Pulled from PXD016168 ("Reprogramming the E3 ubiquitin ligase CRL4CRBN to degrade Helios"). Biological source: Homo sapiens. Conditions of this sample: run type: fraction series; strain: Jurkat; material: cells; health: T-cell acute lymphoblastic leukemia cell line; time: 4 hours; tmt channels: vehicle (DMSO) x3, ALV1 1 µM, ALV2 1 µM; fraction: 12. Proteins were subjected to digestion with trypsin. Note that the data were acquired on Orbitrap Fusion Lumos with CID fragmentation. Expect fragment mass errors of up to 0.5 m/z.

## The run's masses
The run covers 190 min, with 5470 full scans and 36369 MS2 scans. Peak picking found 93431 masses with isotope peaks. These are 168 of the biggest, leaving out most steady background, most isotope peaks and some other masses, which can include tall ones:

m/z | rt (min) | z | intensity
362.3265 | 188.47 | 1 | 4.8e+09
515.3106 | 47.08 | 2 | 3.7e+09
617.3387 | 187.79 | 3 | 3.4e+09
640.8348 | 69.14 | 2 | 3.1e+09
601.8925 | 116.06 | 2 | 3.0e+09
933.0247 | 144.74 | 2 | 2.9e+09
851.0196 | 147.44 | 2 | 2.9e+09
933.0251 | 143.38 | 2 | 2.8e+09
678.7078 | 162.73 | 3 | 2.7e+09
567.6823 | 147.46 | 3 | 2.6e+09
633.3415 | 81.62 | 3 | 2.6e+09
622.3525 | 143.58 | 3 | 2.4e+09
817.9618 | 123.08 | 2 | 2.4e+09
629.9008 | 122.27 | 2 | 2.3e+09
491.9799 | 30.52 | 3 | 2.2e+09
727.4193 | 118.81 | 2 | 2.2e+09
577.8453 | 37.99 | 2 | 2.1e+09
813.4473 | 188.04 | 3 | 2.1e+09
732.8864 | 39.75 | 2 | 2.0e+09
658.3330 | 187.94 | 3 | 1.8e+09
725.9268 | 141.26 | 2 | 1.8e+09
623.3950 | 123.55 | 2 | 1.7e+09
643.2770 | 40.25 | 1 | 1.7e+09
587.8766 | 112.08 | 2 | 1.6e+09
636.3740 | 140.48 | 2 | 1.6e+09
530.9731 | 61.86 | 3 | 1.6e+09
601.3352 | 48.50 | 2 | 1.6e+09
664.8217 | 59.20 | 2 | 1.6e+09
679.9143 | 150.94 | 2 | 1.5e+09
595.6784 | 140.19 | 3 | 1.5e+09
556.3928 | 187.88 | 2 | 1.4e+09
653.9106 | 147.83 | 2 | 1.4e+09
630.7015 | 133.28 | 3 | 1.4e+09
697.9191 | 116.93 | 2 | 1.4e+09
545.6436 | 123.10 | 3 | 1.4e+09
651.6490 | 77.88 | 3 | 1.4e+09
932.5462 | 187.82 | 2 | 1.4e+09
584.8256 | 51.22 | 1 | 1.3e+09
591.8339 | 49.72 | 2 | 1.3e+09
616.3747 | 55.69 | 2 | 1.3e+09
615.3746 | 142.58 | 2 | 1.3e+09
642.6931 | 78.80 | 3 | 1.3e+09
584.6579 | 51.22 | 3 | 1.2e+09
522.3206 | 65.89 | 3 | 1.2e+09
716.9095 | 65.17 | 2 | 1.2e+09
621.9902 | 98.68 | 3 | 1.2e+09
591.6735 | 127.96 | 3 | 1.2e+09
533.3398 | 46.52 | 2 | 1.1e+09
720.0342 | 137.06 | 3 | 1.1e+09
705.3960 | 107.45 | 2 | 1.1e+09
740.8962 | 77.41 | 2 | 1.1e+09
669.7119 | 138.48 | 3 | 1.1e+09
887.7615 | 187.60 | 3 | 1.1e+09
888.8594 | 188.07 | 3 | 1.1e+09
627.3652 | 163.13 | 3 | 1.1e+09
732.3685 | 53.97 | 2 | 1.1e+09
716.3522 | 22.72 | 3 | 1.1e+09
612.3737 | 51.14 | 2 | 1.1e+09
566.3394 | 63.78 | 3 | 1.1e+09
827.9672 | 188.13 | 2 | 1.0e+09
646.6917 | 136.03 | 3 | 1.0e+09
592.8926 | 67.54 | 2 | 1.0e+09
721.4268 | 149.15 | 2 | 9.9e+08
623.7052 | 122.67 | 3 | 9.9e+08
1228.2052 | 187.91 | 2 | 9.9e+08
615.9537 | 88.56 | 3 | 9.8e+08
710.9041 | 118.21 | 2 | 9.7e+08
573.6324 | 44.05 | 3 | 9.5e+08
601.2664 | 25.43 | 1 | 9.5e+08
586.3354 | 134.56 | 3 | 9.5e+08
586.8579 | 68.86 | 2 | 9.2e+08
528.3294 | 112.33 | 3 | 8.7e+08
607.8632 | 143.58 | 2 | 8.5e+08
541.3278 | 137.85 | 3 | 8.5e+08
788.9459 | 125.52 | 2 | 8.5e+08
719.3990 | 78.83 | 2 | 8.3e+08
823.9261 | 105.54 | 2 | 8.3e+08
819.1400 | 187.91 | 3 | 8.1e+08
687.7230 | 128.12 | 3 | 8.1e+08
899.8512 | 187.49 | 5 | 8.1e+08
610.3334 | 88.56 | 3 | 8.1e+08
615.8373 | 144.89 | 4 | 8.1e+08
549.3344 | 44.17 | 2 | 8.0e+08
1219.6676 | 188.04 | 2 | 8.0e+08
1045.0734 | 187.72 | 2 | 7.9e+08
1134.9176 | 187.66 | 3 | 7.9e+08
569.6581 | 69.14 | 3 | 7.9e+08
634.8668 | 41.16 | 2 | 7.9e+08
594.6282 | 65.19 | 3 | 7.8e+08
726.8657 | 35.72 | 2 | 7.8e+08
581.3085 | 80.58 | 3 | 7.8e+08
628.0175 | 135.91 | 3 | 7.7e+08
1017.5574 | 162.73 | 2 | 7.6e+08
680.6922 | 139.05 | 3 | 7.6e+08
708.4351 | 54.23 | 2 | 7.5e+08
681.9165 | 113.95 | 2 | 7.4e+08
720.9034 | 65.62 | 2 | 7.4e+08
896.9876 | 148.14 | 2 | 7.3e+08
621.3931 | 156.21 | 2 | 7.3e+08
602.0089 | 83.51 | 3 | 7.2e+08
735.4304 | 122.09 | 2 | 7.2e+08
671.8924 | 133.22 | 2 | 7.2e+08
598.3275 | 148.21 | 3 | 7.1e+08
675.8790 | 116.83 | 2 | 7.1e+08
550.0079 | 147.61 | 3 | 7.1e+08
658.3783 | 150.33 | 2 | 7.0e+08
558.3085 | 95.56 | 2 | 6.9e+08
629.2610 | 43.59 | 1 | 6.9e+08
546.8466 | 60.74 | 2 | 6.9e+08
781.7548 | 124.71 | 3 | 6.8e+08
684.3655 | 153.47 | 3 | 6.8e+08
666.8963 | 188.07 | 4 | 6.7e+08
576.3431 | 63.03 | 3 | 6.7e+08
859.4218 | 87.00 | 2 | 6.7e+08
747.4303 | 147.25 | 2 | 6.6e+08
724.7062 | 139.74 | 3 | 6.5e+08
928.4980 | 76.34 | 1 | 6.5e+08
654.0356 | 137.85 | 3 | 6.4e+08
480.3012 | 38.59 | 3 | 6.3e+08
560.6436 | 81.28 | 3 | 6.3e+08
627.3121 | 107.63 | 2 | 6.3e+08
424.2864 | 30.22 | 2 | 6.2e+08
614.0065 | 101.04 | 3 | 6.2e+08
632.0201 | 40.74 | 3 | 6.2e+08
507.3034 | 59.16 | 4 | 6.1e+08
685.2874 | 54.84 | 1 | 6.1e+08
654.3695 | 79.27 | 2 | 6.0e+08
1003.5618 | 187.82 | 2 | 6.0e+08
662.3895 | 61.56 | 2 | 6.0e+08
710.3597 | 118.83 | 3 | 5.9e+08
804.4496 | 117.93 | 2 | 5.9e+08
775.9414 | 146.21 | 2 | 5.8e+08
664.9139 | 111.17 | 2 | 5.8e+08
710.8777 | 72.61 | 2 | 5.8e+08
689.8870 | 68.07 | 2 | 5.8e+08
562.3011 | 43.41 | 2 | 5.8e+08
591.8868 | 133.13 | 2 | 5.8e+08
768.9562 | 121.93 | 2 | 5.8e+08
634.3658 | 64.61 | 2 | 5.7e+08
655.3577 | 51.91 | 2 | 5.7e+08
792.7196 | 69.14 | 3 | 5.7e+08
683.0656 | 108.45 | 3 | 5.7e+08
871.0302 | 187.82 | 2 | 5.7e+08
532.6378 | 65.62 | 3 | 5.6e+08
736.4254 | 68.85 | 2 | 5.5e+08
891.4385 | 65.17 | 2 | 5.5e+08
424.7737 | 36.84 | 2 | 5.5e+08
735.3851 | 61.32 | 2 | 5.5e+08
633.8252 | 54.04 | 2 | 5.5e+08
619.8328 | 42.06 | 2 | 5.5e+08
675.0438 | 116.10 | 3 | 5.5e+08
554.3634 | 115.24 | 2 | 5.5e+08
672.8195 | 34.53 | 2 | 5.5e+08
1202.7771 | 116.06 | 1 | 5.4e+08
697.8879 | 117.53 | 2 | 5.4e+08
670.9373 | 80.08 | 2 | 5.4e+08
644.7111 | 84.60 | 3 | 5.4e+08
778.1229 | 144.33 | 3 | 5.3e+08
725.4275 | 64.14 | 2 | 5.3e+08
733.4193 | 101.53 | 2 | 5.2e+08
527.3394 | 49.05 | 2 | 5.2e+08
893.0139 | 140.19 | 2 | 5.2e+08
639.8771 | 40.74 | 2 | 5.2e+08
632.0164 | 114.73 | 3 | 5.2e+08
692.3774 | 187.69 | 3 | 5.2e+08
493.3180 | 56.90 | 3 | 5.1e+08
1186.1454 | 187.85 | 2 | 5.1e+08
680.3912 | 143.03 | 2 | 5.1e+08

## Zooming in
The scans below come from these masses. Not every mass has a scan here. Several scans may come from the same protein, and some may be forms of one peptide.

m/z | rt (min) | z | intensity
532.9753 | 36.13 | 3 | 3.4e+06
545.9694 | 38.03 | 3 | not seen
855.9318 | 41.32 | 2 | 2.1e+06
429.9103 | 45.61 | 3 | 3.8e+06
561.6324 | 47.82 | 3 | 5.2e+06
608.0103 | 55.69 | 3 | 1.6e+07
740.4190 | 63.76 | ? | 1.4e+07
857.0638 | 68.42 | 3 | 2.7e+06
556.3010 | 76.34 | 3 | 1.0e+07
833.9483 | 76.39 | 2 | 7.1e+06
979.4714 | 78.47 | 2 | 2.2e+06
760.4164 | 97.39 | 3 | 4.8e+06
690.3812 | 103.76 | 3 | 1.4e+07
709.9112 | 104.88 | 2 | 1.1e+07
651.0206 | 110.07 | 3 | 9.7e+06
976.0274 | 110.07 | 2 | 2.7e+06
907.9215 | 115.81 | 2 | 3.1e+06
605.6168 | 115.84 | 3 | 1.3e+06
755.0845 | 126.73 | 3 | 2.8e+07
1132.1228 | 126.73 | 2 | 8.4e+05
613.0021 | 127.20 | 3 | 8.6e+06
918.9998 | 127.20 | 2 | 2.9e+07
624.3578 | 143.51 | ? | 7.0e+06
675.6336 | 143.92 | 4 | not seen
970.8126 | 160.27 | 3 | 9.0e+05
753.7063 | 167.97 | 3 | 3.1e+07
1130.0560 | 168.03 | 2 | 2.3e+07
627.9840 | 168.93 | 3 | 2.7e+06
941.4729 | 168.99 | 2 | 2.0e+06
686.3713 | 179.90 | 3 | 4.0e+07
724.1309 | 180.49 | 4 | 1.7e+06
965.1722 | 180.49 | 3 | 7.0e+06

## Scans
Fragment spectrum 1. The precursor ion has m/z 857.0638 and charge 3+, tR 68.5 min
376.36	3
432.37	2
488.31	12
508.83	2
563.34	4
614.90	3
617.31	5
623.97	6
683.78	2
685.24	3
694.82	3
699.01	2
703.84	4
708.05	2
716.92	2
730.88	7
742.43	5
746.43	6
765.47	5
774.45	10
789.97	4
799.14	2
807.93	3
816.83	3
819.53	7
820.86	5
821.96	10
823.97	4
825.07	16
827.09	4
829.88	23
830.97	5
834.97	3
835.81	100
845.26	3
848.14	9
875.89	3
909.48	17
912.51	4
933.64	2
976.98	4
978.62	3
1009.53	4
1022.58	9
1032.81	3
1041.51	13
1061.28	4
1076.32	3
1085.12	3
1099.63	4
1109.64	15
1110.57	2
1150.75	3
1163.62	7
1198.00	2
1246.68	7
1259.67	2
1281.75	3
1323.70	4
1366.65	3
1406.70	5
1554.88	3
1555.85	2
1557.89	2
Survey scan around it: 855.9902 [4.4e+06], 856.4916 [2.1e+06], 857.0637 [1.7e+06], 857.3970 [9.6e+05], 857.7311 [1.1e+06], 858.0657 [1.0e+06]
Shortlist: {"(tmt)-SLM(ox)LENTEC(cam)HSIYEESPER": 0.99}
From: WD repeat-containing protein 47 (WDR47, O94967)
Fragment annotation:
  488.31 y4
  617.31 y5
  623.97 y10^2+
  703.84 y11^2+
  730.88 b10^2+
  746.43 y6
  774.45 b11^2+
  819.53 b5
  821.96 b12-H2O^2+
  875.89 y14^2+
  909.48 y7
  912.51 b13^2+
  933.64 b6
  976.98 b14^2+
  1022.58 y8
  1041.51 b15^2+
  1085.12 b16^2+
  1109.64 y9
  1110.57 y9 iso1
  1163.62 b8
  1246.68 y10
  1323.70 b9
  1406.70 y11

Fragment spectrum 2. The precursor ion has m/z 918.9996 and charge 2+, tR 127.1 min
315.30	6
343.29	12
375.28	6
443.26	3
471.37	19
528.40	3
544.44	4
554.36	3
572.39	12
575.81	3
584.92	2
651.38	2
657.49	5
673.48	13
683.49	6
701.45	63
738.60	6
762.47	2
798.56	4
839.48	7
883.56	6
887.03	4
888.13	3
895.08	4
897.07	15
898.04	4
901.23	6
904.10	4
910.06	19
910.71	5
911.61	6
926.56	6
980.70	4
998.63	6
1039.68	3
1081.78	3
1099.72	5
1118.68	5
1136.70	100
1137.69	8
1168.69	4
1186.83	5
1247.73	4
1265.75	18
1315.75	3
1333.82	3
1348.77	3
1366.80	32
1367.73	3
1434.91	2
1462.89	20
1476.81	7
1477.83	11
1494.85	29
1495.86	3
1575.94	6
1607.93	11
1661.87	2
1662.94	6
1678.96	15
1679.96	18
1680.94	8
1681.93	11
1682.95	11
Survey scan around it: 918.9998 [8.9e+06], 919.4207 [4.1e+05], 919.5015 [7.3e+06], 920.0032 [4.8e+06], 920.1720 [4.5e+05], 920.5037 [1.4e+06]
Shortlist: {"(tmt)-LQTEPLSTSFEISR": 0.99}
From: Kinesin-like protein KIF20B (KIF20B, Q96Q89)
Fragment annotation:
  315.30 a1
  343.29 b1
  375.28 y3
  471.37 b2
  544.44 a3
  554.36 b3-H2O
  572.39 b3
  651.38 y5
  673.48 a4
  683.49 b4-H2O
  701.45 b4
  798.56 b5
  839.48 y7
  883.56 a6
  910.06 parent-H2O^2+
  911.61 b6
  926.56 y8
  980.70 b7-H2O
  998.63 b7
  1039.68 y9
  1081.78 b8-H2O
  1099.72 b8
  1118.68 y10-H2O
  1136.70 y10
  1137.69 y10 iso1
  1168.69 b9-H2O
  1186.83 b9
  1247.73 y11-H2O
  1265.75 y11
  1315.75 b10-H2O
  1333.82 b10
  1348.77 y12-H2O
  1366.80 y12
  1367.73 y12 iso1
  1434.91 a11
  1462.89 b11
  1476.81 y13-H2O
  1477.83 y13-NH3
  1494.85 y13
  1495.86 y13 iso1
  1575.94 b12
  1662.94 b13

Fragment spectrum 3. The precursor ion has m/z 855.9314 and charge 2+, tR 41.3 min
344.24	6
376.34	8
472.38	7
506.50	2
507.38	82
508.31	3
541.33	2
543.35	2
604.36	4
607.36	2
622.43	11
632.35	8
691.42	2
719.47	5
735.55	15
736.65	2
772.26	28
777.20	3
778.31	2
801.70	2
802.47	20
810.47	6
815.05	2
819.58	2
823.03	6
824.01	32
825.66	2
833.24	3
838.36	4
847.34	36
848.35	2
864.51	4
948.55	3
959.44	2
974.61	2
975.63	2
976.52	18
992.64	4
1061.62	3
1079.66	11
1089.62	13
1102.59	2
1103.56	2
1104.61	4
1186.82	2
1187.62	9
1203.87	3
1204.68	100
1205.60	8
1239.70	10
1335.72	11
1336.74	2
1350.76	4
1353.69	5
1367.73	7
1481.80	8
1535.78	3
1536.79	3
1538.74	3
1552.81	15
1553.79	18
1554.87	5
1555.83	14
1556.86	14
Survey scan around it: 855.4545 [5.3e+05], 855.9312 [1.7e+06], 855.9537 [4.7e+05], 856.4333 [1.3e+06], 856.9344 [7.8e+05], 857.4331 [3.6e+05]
Shortlist: {"(tmt)-NQC(cam)SQELDMK(tmt)": 0.99}
From: Kinesin-like protein KIF20B (KIF20B, Q96Q89)
Fragment annotation:
  344.24 b1
  376.34 y1
  472.38 b2
  507.38 y2
  508.31 y2 iso1
  622.43 y3
  632.35 b3
  691.42 a4
  719.47 b4
  735.55 y4
  736.65 y4 iso1
  819.58 a5
  847.34 parent-H2O^2+
  864.51 y5
  948.55 a6
  974.61 y6-H2O
  975.63 y6-NH3
  976.52 b6
  992.64 y6
  1079.66 y7
  1089.62 b7
  1187.62 b8-NH3
  1204.68 b8
  1205.60 b8 iso1
  1239.70 y8
  1335.72 b9
  1336.74 b9 iso1
  1350.76 y9-NH3
  1367.73 y9

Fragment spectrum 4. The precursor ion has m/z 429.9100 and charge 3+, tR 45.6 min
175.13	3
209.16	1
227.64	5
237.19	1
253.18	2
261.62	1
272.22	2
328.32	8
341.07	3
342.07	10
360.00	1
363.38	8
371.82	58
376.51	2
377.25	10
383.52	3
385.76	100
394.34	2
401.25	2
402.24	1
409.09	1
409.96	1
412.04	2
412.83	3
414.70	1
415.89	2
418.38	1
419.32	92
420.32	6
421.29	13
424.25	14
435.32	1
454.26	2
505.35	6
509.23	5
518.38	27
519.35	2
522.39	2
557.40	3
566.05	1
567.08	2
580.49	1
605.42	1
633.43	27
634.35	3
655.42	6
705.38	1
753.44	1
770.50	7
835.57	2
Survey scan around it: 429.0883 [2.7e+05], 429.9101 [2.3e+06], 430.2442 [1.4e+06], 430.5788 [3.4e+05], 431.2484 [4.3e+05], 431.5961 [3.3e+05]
Shortlist: {"(tmt)-FQQHVPFR": 0.99}
From: Kinesin-like protein KIF20B (KIF20B, Q96Q89)
Fragment annotation:
  175.13 y1
  328.32 y5^2+
  377.25 b1
  385.76 b4^2+
  419.32 y3
  420.32 y3 iso1
  424.25 parent-H2O^3+
  505.35 b2
  518.38 y4
  519.35 y4 iso1
  557.40 b7^2+
  633.43 b3
  634.35 b3 iso1
  655.42 y5
  770.50 b4

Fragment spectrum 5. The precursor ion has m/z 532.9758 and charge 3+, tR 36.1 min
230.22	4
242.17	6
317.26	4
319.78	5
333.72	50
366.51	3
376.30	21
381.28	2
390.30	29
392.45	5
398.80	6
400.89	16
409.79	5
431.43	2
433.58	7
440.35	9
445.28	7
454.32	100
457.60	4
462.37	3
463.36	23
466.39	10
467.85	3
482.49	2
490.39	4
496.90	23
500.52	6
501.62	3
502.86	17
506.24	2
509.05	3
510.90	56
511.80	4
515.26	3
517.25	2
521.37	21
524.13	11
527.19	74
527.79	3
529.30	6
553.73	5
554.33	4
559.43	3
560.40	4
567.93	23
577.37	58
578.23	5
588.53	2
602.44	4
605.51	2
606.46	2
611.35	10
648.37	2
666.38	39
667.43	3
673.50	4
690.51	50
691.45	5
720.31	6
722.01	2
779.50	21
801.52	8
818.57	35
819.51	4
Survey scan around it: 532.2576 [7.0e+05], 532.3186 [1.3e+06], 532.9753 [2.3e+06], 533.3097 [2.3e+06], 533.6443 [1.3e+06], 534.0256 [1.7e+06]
Shortlist: {"(tmt)-SPDHIQLNSK(tmt)": 0.99}
From: Ras-related protein Rab-43 (RAB43, Q86YS6)
Fragment annotation:
  317.26 b1
  333.72 b4^2+
  376.30 y1
  390.30 b5^2+
  400.89 y5-H2O^2+
  409.79 y5^2+
  454.32 b6^2+
  463.36 y2
  466.39 y6^2+
  510.90 b7^2+
  527.19 parent-H2O^3+
  529.30 b3
  560.40 y3-NH3
  567.93 b8^2+
  577.37 y3
  578.23 y3 iso1
  611.35 b9^2+
  648.37 b4-H2O
  666.38 b4
  667.43 b4 iso1
  673.50 y4-NH3
  690.51 y4
  691.45 y4 iso1
  779.50 b5
  801.52 y5-NH3
  818.57 y5
  819.51 y5 iso1

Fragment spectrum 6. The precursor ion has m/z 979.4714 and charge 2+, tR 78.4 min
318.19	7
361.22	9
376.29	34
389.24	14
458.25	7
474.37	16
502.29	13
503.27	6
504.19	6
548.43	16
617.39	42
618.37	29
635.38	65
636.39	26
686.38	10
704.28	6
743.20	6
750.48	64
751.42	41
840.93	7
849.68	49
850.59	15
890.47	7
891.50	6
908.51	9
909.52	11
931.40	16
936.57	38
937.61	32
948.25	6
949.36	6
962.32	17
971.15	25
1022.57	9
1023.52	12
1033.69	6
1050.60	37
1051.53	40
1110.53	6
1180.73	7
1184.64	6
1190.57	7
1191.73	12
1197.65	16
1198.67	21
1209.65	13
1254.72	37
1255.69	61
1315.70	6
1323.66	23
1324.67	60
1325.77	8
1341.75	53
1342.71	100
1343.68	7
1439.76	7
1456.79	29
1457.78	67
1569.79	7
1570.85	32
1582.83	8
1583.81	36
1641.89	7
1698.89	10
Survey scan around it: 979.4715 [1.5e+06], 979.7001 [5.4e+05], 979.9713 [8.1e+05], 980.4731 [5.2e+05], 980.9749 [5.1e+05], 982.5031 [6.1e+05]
Shortlist: none found

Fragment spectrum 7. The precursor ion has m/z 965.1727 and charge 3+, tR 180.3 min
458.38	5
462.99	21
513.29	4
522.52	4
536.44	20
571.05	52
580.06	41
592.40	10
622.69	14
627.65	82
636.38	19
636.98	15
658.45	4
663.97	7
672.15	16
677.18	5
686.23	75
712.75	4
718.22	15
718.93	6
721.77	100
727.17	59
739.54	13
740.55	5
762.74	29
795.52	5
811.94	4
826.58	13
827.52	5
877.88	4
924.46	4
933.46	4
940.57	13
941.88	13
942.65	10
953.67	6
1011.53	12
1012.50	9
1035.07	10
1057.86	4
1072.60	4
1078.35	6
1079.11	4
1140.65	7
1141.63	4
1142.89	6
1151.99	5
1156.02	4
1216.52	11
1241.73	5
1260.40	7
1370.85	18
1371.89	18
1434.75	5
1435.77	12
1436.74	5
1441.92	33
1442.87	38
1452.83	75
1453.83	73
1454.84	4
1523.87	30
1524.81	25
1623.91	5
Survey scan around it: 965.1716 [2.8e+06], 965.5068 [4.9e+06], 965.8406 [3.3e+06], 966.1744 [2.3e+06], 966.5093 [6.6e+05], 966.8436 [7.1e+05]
Shortlist: {"(tmt)-LDLSHEFSLVAPNTEANSFESK(tmt)": 0.99}
From: Kinesin-like protein KIF20B (KIF20B, Q96Q89)
Fragment annotation:
  458.38 b2
  462.99 b6^2+
  536.44 b7^2+
  571.05 y8^2+
  580.06 b8^2+
  592.40 y3
  636.38 b9^2+
  658.45 b4
  686.23 b10^2+
  721.77 b11^2+
  727.17 y11^2+
  739.54 y4
  740.55 y4 iso1
  762.74 y12^2+
  795.52 b5
  811.94 y13^2+
  826.58 y5
  827.52 y5 iso1
  924.46 b6
  940.57 y6
  941.88 b15^2+
  1011.53 y7
  1012.50 y7 iso1
  1078.35 b18^2+
  1216.52 b20^2+
  1241.73 y9
  1370.85 b10
  1371.89 b10 iso1
  1435.77 y11-NH3
  1436.74 y11-NH3 iso1
  1441.92 b11
  1452.83 y11
  1453.83 y11 iso1
  1523.87 y12
  1524.81 y12 iso1

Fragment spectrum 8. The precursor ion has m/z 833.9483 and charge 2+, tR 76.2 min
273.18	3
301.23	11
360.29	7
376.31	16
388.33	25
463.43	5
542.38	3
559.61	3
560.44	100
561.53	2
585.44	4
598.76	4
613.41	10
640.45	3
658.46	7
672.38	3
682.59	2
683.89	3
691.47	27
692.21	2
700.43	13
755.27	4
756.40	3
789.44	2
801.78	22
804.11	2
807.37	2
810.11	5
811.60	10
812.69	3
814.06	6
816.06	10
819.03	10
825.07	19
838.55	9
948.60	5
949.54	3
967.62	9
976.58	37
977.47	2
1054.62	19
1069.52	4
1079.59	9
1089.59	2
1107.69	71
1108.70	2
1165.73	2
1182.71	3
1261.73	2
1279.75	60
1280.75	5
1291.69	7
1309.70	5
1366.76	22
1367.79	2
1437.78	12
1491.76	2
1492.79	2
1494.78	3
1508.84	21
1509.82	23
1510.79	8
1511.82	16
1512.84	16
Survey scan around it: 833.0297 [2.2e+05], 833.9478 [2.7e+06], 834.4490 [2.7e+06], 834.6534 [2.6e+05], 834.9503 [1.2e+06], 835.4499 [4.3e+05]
Shortlist: {"(tmt)-ASPQSEFMPSK(tmt)": 0.99}
From: Anillin (ANLN, Q9NQW6)
Fragment annotation:
  273.18 a1
  301.23 b1
  360.29 a2
  376.31 y1
  388.33 b2
  463.43 y2
  542.38 y3-H2O
  560.44 y3
  561.53 y3 iso1
  585.44 a4
  613.41 b4
  640.45 y9^2+
  672.38 a5
  682.59 b5-H2O
  683.89 y10^2+
  691.47 y4
  700.43 b5
  811.60 b6-H2O
  812.69 b6-H2O iso1
  825.07 parent-H2O^2+
  838.55 y5
  948.60 a7
  967.62 y6
  976.58 b7
  977.47 b7 iso1
  1054.62 y7
  1079.59 a8
  1089.59 b8-H2O
  1107.69 b8
  1108.70 b8 iso1
  1165.73 y8-NH3
  1182.71 y8
  1261.73 y9-H2O
  1279.75 y9
  1280.75 y9 iso1
  1291.69 b10
  1366.76 y10
  1367.79 y10 iso1

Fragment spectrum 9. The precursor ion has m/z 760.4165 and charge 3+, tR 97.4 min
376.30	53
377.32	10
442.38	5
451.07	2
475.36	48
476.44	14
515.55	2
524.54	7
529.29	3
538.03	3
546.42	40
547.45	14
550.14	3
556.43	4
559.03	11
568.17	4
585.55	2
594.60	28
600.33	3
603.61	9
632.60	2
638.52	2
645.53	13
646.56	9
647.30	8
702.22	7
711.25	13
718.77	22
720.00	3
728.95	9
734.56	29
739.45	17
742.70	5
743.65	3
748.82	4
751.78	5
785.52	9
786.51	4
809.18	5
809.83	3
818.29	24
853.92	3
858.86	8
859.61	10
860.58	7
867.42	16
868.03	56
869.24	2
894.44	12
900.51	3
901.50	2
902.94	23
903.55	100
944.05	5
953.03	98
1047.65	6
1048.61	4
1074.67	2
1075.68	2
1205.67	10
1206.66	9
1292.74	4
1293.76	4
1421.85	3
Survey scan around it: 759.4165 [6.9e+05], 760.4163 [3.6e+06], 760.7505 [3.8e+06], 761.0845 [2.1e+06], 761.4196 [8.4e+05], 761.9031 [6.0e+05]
Shortlist: {"(tmt)-LVNTQDM(ox)SASQVDVAVK(tmt)": 0.99}
From: Mismatch repair endonuclease PMS2 (PMS2, P54278)
Fragment annotation:
  376.30 y1
  377.32 y1 iso1
  442.38 b2
  475.36 y2
  476.44 y2 iso1
  538.03 y8^2+
  546.42 y3
  547.45 y3 iso1
  556.43 b3
  559.03 b8-H2O^2+
  594.60 b9-H2O^2+
  603.61 b9^2+
  645.53 y4
  711.25 b11^2+
  785.52 b5
  786.51 b5 iso1
  818.29 b13^2+
  859.61 y6
  867.42 b14^2+
  900.51 b6
  902.94 b15^2+
  1047.65 b7
  1048.61 b7 iso1
  1074.67 y8
  1205.67 b9
  1206.66 b9 iso1
  1292.74 b10

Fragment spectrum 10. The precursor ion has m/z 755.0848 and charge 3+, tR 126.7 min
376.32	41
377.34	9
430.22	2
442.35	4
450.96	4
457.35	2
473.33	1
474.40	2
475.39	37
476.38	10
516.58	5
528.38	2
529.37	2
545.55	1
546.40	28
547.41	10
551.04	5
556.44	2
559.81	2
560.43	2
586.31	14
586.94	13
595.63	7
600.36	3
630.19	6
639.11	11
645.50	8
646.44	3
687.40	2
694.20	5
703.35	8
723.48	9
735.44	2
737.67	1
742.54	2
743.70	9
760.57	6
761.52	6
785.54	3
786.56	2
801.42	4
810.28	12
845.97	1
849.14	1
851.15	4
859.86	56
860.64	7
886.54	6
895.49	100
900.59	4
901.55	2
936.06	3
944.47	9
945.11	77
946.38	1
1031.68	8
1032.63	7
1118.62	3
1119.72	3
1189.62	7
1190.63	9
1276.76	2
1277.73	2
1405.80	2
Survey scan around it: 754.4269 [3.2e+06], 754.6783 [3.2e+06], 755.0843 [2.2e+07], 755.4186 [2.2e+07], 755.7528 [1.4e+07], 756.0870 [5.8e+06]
Against scan 9, this peptide measures about 16.00 Da lighter. Recurring here: scan 9's b2, b3, b5, b6, y1, y2, y3 and y4. Shifted by that mass, divided by the ion's charge: that scan's b7 to 1031.68, b9 to 1189.62, b10 to 1276.76, b11^2+ to 703.35, b13^2+ to 810.28.
Shortlist: {"(tmt)-LVNTQDMSASQVDVAVK(tmt)": 0.99}
From: Mismatch repair endonuclease PMS2 (PMS2, P54278)
Fragment annotation:
  376.32 y1
  377.34 y1 iso1
  442.35 b2
  475.39 y2
  476.38 y2 iso1
  546.40 y3
  547.41 y3 iso1
  556.44 b3
  586.31 b9-H2O^2+
  639.11 b10^2+
  645.50 y4
  646.44 y4 iso1
  703.35 b11^2+
  743.70 b12-H2O^2+
  760.57 y5
  785.54 b5
  810.28 b13^2+
  859.86 b14^2+
  900.59 b6
  901.55 b6 iso1
  944.47 b16^2+
  1031.68 b7
  1118.62 b8
  1189.62 b9
  1276.76 b10
  1277.73 b10 iso1

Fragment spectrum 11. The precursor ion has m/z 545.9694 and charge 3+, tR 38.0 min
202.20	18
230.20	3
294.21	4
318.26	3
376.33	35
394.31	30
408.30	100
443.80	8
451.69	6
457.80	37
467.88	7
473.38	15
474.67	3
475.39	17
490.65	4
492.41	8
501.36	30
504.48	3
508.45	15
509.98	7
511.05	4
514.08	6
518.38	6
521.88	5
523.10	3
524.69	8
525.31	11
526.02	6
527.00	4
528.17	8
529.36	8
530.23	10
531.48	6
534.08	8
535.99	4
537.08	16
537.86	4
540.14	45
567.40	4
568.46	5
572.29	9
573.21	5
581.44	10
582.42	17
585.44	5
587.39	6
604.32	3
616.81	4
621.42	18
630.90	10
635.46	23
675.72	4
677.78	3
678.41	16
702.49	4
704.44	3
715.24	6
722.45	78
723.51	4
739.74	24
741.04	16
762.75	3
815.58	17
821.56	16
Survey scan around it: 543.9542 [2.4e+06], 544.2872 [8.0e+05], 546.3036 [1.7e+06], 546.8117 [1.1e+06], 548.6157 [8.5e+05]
Shortlist: {"(tmt)-VYEGHVSC(cam)VK(tmt)": 0.99}
From: Myotrophin (MTPN, P58546)
Fragment annotation:
  376.33 y1
  408.30 b5^2+
  457.80 b6^2+
  475.39 y2
  492.41 b2 or b7-H2O^2+
  501.36 b7^2+
  508.45 y7^2+
  540.14 parent-H2O^3+
  572.29 b8-H2O^2+
  581.44 b8^2+
  621.42 b3
  630.90 b9^2+
  635.46 y3
  678.41 b4
  704.44 y4-H2O
  722.45 y4
  723.51 y4 iso1
  815.58 b5
  821.56 y5

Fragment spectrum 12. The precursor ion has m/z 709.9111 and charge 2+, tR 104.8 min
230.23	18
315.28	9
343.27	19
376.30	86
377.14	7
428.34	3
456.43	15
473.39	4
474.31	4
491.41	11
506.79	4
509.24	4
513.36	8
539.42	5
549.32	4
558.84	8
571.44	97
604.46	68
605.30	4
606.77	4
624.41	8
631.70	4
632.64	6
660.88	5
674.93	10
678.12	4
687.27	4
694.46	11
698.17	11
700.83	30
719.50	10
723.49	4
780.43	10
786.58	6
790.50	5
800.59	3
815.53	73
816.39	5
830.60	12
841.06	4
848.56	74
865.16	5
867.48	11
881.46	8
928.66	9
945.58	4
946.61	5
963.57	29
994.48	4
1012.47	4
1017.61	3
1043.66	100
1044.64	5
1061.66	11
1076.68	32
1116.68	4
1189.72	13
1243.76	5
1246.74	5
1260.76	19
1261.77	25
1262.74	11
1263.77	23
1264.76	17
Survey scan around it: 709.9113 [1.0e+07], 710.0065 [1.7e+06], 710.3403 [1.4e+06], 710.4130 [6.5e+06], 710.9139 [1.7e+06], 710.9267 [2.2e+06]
Shortlist: {"(tmt)-LLDEDLDK(tmt)": 0.99}
From: Kinesin-like protein KIF20B (KIF20B, Q96Q89)
Fragment annotation:
  315.28 a1
  343.27 b1
  376.30 y1
  377.14 y1 iso1
  428.34 a2
  456.43 b2
  474.31 y2-NH3
  491.41 y2
  571.44 b3
  604.46 y3
  605.30 y3 iso1
  700.83 parent-H2O^2+
  719.50 y4
  815.53 b5
  816.39 b5 iso1
  830.60 y5-H2O
  848.56 y5
  928.66 b6
  945.58 y6-H2O
  946.61 y6-NH3
  963.57 y6
  1043.66 b7
  1044.64 b7 iso1
  1076.68 y7

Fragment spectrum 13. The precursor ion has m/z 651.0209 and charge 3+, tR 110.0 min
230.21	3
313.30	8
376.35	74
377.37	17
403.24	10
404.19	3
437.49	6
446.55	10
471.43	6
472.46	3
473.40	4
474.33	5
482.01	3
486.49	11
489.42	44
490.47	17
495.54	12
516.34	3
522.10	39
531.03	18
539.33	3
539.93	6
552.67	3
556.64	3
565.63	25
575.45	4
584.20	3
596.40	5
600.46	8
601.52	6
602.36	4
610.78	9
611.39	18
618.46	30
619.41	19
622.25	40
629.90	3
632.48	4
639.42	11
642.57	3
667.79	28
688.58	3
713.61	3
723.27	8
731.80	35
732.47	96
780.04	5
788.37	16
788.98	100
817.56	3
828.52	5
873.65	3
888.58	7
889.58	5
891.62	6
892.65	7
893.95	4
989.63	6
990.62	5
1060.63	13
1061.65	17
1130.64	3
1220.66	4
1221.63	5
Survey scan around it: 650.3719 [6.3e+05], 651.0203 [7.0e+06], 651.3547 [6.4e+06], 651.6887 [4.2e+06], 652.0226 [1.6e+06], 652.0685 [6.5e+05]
Shortlist: {"(tmt)-VETEEATAC(cam)LELK(tmt)": 0.99}
From: a variant or close relative of Kinesin-like protein KIF20B (KIF20B, Q96Q89)
Fragment annotation:
  376.35 y1
  377.37 y1 iso1
  446.55 y5^2+
  471.43 y2-H2O
  482.01 y6^2+
  486.49 b7-H2O^2+
  489.42 y2
  490.47 y2 iso1
  495.54 b7^2+
  522.10 b8-H2O^2+
  531.03 b8^2+
  600.46 y3-H2O
  610.78 b9^2+
  618.46 y3
  632.48 y9^2+
  667.79 b10^2+
  713.61 y4-H2O
  731.80 b11^2+
  788.37 b12^2+
  817.56 b5
  873.65 y5-H2O
  888.58 b6
  891.62 y5
  989.63 b7
  1060.63 b8
  1220.66 b9

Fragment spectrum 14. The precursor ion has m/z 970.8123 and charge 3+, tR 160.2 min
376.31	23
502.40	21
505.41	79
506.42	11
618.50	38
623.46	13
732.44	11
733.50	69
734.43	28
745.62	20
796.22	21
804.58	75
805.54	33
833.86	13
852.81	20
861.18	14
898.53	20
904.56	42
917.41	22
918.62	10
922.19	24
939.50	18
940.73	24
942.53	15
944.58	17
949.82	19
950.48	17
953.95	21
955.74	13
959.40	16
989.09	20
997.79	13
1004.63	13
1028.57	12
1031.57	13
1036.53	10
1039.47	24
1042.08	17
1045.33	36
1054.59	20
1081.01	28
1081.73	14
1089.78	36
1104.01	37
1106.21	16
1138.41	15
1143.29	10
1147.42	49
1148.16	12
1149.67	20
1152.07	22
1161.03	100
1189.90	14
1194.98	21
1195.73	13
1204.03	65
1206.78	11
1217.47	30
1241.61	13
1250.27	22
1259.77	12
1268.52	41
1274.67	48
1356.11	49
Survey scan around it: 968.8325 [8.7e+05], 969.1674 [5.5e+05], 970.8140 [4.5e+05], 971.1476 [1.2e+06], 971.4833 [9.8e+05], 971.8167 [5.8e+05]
Shortlist: {"SIYNLNEDEELTHYGQSLADIEK(tmt)": 0.99}
From: Nucleolar protein 14 (NOP14, P78316)
Fragment annotation:
  376.31 y1
  505.41 y2
  506.42 y2 iso1
  618.50 y3
  733.50 y4
  734.43 y4 iso1
  745.62 y11^2+
  796.22 y12^2+
  804.58 y5
  805.54 y5 iso1
  904.56 y21^3+
  953.95 b16^2+
  997.79 b17^2+
  1004.63 y7
  1089.78 b19^2+
  1104.01 y17^2+
  1147.42 b20^2+
  1161.03 y18^2+
  1204.03 b21^2+
  1217.47 y19^2+
  1268.52 b22^2+
  1356.11 y21^2+

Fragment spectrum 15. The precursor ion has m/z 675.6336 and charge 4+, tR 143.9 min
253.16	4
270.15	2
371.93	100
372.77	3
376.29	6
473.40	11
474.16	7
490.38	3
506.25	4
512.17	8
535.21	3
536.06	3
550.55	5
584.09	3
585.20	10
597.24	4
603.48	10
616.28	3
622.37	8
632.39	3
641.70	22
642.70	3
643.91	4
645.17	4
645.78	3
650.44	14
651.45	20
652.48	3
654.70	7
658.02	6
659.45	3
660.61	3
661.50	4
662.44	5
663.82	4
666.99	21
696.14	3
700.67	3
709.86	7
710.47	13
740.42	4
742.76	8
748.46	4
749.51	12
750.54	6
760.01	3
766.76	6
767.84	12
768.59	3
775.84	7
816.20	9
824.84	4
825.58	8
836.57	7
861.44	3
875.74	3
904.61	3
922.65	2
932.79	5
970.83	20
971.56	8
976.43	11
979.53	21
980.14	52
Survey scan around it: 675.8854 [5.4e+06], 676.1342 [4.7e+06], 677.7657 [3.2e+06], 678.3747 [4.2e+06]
Shortlist: {"(tmt)-GYSLVSGGTDN(deam)HLVLVDLRPK(tmt)": 0.80}
From: Serine hydroxymethyltransferase, mitochondrial (SHMT2, P34897), if the peptide is right
Fragment annotation:
  371.93 y4^2+
  376.29 y1
  473.40 y2
  585.20 y8^2+
  622.37 y15^3+ or a4
  641.70 y9^2+ or b11^2+
  650.44 b4
  651.45 y16^3+
  749.51 b5
  750.54 b5 iso1
  767.84 y11^2+
  816.20 b14^2+ or y12-H2O^2+
  836.57 b6
  970.83 b17-H2O^2+
  976.43 y16^2+
  979.53 b17^2+

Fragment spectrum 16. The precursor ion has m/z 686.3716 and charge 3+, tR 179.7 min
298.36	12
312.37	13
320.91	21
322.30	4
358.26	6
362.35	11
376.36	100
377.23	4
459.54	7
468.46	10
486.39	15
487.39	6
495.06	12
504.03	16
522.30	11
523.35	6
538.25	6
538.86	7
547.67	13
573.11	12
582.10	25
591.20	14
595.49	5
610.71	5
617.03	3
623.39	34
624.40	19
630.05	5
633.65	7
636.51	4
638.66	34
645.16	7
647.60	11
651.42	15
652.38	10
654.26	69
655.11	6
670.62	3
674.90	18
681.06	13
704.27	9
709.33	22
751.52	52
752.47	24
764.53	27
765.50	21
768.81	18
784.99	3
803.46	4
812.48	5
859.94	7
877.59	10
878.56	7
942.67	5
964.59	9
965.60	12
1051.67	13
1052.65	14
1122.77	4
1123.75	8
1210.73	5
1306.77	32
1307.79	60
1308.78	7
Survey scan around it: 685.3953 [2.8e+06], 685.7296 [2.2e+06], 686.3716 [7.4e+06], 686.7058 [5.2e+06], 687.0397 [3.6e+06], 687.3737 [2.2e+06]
Shortlist: {"(tmt)-QQHQPSASSILESLFR": 0.99}
From: Ubiquitin carboxyl-terminal hydrolase 24 (USP24, Q9UPU5)
Fragment annotation:
  312.37 b3^2+
  322.30 y2
  358.26 b1
  376.36 b4^2+
  468.46 b6^2+ or b2-H2O
  486.39 b2
  487.39 b2 iso1
  504.03 b7^2+
  522.30 y4
  547.67 b8^2+
  582.10 b9-H2O^2+
  591.20 b9^2+
  595.49 a3
  623.39 b3
  638.66 b10-H2O^2+
  647.60 b10^2+
  651.42 y5
  654.26 y12^2+
  704.27 b11^2+
  751.52 b4
  752.47 b4 iso1
  764.53 y6
  768.81 b12^2+
  877.59 y7
  964.59 y8
  1051.67 y9
  1122.77 y10
  1306.77 y12

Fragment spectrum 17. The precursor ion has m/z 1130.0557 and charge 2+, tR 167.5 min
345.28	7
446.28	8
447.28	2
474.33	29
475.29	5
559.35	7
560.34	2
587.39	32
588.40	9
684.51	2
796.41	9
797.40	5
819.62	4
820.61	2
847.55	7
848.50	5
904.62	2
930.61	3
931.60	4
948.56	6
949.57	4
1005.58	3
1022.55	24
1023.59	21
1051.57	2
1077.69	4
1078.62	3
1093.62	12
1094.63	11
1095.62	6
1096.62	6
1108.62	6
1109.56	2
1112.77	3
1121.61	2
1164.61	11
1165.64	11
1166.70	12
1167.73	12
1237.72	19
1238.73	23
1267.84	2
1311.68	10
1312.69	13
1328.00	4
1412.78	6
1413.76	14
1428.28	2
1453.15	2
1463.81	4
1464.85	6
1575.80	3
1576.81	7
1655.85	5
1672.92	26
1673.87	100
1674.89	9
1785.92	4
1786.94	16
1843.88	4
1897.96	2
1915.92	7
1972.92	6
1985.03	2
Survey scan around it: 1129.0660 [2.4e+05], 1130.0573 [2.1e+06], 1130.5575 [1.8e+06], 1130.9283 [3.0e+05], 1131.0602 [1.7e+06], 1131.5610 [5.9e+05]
Shortlist: {"(tmt)-DELPYTFAAPESYEELR": 0.99}
From: Nucleolar protein 14 (NOP14, P78316)
Fragment annotation:
  345.28 b1
  446.28 a2
  474.33 b2
  475.29 b2 iso1
  559.35 a3
  587.39 b3
  588.40 b3 iso1
  684.51 b4
  796.41 y6
  797.40 y6 iso1
  819.62 a5
  847.55 b5
  930.61 b6-H2O
  948.56 b6
  949.57 b6 iso1
  1005.58 y8-NH3
  1022.55 y8
  1077.69 b7-H2O
  1093.62 y9
  1095.62 b7
  1164.61 y10
  1166.70 b8
  1237.72 b9
  1311.68 y11
  1412.78 y12
  1463.81 b11
  1575.80 y13
  1655.85 y14-NH3
  1672.92 y14
  1785.92 y15
  1897.96 y16-NH3

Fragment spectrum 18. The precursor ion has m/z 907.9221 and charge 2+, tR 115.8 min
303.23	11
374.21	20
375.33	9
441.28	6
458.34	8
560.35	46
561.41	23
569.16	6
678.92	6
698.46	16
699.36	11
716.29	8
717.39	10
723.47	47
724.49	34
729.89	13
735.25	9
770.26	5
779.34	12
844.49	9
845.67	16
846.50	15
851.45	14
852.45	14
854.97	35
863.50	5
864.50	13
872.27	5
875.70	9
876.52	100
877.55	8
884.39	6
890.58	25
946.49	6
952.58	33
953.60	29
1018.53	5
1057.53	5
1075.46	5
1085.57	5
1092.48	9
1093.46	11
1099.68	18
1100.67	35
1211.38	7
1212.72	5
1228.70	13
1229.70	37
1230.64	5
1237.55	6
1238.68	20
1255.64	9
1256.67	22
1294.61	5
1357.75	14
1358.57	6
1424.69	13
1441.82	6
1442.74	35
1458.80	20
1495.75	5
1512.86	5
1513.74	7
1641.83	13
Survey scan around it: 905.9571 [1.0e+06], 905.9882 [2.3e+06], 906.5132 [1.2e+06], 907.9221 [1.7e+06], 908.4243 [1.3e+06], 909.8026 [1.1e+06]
Shortlist: {"EEVTQEFTQYWAQR": 0.99}
From: Kinesin-like protein KIF20B (KIF20B, Q96Q89)
Fragment annotation:
  303.23 y2
  374.21 y3
  441.28 b4-H2O
  560.35 y4
  678.92 y10^2+
  698.46 b6-H2O
  716.29 b6
  723.47 y5
  851.45 y6
  863.50 b7
  946.49 b8-H2O
  952.58 y7
  1075.46 b9-NH3
  1092.48 b9
  1099.68 y8
  1228.70 y9
  1237.55 b10-H2O
  1238.68 b10-NH3
  1255.64 b10
  1424.69 b11-NH3
  1441.82 b11
  1495.75 b12-NH3
  1512.86 b12

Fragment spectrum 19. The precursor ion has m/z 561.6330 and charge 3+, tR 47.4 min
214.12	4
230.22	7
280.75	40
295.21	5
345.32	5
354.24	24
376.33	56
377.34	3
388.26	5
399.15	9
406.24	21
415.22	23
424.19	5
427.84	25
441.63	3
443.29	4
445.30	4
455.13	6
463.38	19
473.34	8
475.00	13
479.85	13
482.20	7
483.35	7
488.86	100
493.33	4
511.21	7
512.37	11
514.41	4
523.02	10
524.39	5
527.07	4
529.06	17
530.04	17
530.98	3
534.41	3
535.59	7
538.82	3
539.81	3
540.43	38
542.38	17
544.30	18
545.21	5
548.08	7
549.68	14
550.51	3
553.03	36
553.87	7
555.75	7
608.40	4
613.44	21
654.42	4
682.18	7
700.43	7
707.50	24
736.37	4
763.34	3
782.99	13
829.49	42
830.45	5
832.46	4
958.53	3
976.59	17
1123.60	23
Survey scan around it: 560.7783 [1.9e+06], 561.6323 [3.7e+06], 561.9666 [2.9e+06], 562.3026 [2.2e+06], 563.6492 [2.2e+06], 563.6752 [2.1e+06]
Relative to scan 8, this peptide measures about 16.00 Da heavier. Shared peaks include that scan's b2, b4, b5, b7, y1 and y2. Shifted by that mass: scan 8's b8 to 1123.60, y4 to 707.50.
Shortlist: {"(tmt)-ASPQSEFM(ox)PSK(tmt)": 0.99}
From: Anillin (ANLN, Q9NQW6)
Fragment annotation:
  280.75 y3^2+
  354.24 y4^2+
  376.33 y1
  377.34 y1 iso1
  388.26 b2
  406.24 b6-H2O^2+
  415.22 b6^2+
  427.84 y5^2+
  445.30 y2-H2O
  463.38 y2
  479.85 b7-H2O^2+
  488.86 b7^2+
  542.38 y3-H2O
  613.44 b4
  654.42 b10^2+
  700.43 b5
  707.50 y4
  829.49 b6
  830.45 b6 iso1
  958.53 b7-H2O
  976.59 b7
  1123.60 b8

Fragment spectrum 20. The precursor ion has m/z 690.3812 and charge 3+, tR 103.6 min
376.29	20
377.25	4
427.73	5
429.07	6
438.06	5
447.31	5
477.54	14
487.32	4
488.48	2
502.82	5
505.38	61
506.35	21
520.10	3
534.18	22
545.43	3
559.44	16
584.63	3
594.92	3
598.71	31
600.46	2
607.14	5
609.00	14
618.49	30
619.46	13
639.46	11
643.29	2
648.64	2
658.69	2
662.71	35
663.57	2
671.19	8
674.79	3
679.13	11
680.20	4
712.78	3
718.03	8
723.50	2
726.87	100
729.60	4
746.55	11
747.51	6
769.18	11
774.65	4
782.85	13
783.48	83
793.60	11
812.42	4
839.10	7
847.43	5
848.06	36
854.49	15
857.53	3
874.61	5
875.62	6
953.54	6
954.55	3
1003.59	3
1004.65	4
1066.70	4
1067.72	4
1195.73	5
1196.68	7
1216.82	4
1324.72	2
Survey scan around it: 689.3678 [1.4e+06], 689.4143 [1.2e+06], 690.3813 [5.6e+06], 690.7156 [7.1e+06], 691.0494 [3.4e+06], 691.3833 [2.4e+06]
Shortlist: {"(tmt)-SHQIEELEQQIEK(tmt)": 0.99}
From: Kinesin-like protein KIF20B (KIF20B, Q96Q89)
Fragment annotation:
  376.29 y1
  377.25 y1 iso1
  477.54 b6^2+
  487.32 y2-H2O
  505.38 y2
  506.35 y2 iso1
  534.18 b7^2+
  598.71 b8^2+
  600.46 y3-H2O
  618.49 y3
  619.46 y3 iso1
  662.71 b9^2+
  679.13 y9-H2O^2+
  726.87 b10^2+
  746.55 y4
  747.51 y4 iso1
  782.85 b11^2+
  847.43 b12^2+
  857.53 y5-NH3
  874.61 y5
  953.54 b6
  954.55 b6 iso1
  1003.59 y6
  1066.70 b7
  1195.73 b8

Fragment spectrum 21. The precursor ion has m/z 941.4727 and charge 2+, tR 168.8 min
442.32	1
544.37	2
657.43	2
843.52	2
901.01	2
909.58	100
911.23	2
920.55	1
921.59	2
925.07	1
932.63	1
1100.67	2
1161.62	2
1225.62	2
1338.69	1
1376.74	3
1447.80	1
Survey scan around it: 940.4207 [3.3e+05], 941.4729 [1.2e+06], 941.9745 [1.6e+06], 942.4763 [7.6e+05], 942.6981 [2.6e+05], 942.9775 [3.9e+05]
Shortlist: {"(tmt)-WQIGEQEFEALM(ox)R": 0.90}
From: Alpha-adducin (ADD1, P35611)
Fragment annotation:
  544.37 b2
  657.43 b3
  843.52 b5
  1100.67 b7
  1376.74 b9
  1447.80 b10

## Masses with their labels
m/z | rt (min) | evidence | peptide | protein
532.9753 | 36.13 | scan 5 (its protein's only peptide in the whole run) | (tmt)-SPDHIQLNSK(tmt) | RAB43 (rests on one peptide)
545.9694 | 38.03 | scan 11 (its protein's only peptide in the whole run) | (tmt)-VYEGHVSC(cam)VK(tmt) | MTPN (rests on one peptide)
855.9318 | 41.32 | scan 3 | (tmt)-NQC(cam)SQELDMK(tmt) | KIF20B
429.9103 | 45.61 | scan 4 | (tmt)-FQQHVPFR | KIF20B
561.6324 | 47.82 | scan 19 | (tmt)-ASPQSEFM(ox)PSK(tmt) | ANLN
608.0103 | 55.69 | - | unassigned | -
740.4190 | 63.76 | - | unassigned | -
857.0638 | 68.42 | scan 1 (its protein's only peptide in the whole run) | (tmt)-SLM(ox)LENTEC(cam)HSIYEESPER | WDR47 (rests on one peptide)
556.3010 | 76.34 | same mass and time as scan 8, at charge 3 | (tmt)-ASPQSEFMPSK(tmt) | ANLN
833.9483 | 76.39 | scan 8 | (tmt)-ASPQSEFMPSK(tmt) | ANLN
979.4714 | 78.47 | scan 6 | unassigned | -
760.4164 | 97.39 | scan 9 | (tmt)-LVNTQDM(ox)SASQVDVAVK(tmt) | PMS2
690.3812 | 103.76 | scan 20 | (tmt)-SHQIEELEQQIEK(tmt) | KIF20B
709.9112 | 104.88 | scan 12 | (tmt)-LLDEDLDK(tmt) | KIF20B
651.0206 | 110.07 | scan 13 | (tmt)-VETEEATAC(cam)LELK(tmt) | a variant or close relative of KIF20B
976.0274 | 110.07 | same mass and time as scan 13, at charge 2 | (tmt)-VETEEATAC(cam)LELK(tmt) | a variant or close relative of KIF20B
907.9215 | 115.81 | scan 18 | EEVTQEFTQYWAQR | KIF20B
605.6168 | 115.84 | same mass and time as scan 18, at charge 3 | EEVTQEFTQYWAQR | KIF20B
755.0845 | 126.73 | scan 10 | (tmt)-LVNTQDMSASQVDVAVK(tmt) | PMS2
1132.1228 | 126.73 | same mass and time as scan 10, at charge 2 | (tmt)-LVNTQDMSASQVDVAVK(tmt) | PMS2
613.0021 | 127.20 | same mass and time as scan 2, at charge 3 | (tmt)-LQTEPLSTSFEISR | KIF20B
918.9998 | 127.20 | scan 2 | (tmt)-LQTEPLSTSFEISR | KIF20B
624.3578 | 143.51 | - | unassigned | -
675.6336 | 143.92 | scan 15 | (tmt)-GYSLVSGGTDN(deam)HLVLVDLRPK(tmt) (uncertain) | SHMT2, if the peptide is right
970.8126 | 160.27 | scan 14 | SIYNLNEDEELTHYGQSLADIEK(tmt) | NOP14
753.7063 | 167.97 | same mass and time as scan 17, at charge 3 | (tmt)-DELPYTFAAPESYEELR | NOP14
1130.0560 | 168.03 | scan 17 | (tmt)-DELPYTFAAPESYEELR | NOP14
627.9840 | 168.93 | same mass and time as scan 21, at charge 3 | (tmt)-WQIGEQEFEALM(ox)R | ADD1
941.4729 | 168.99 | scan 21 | (tmt)-WQIGEQEFEALM(ox)R | ADD1
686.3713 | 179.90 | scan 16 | (tmt)-QQHQPSASSILESLFR | USP24
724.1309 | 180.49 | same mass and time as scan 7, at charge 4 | (tmt)-LDLSHEFSLVAPNTEANSFESK(tmt) | KIF20B
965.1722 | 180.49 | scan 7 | (tmt)-LDLSHEFSLVAPNTEANSFESK(tmt) | KIF20B

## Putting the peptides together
- Scans 2, 3, 4, 7, 12, 13, 18 and 20: 8 peptides of Kinesin-like protein KIF20B (KIF20B, Q96Q89) or of its close relatives.
- Scans 14 and 17: 2 peptides of Nucleolar protein 14 (NOP14, P78316). These scans cover residues 117-139 and 420-436 of its 857 residues.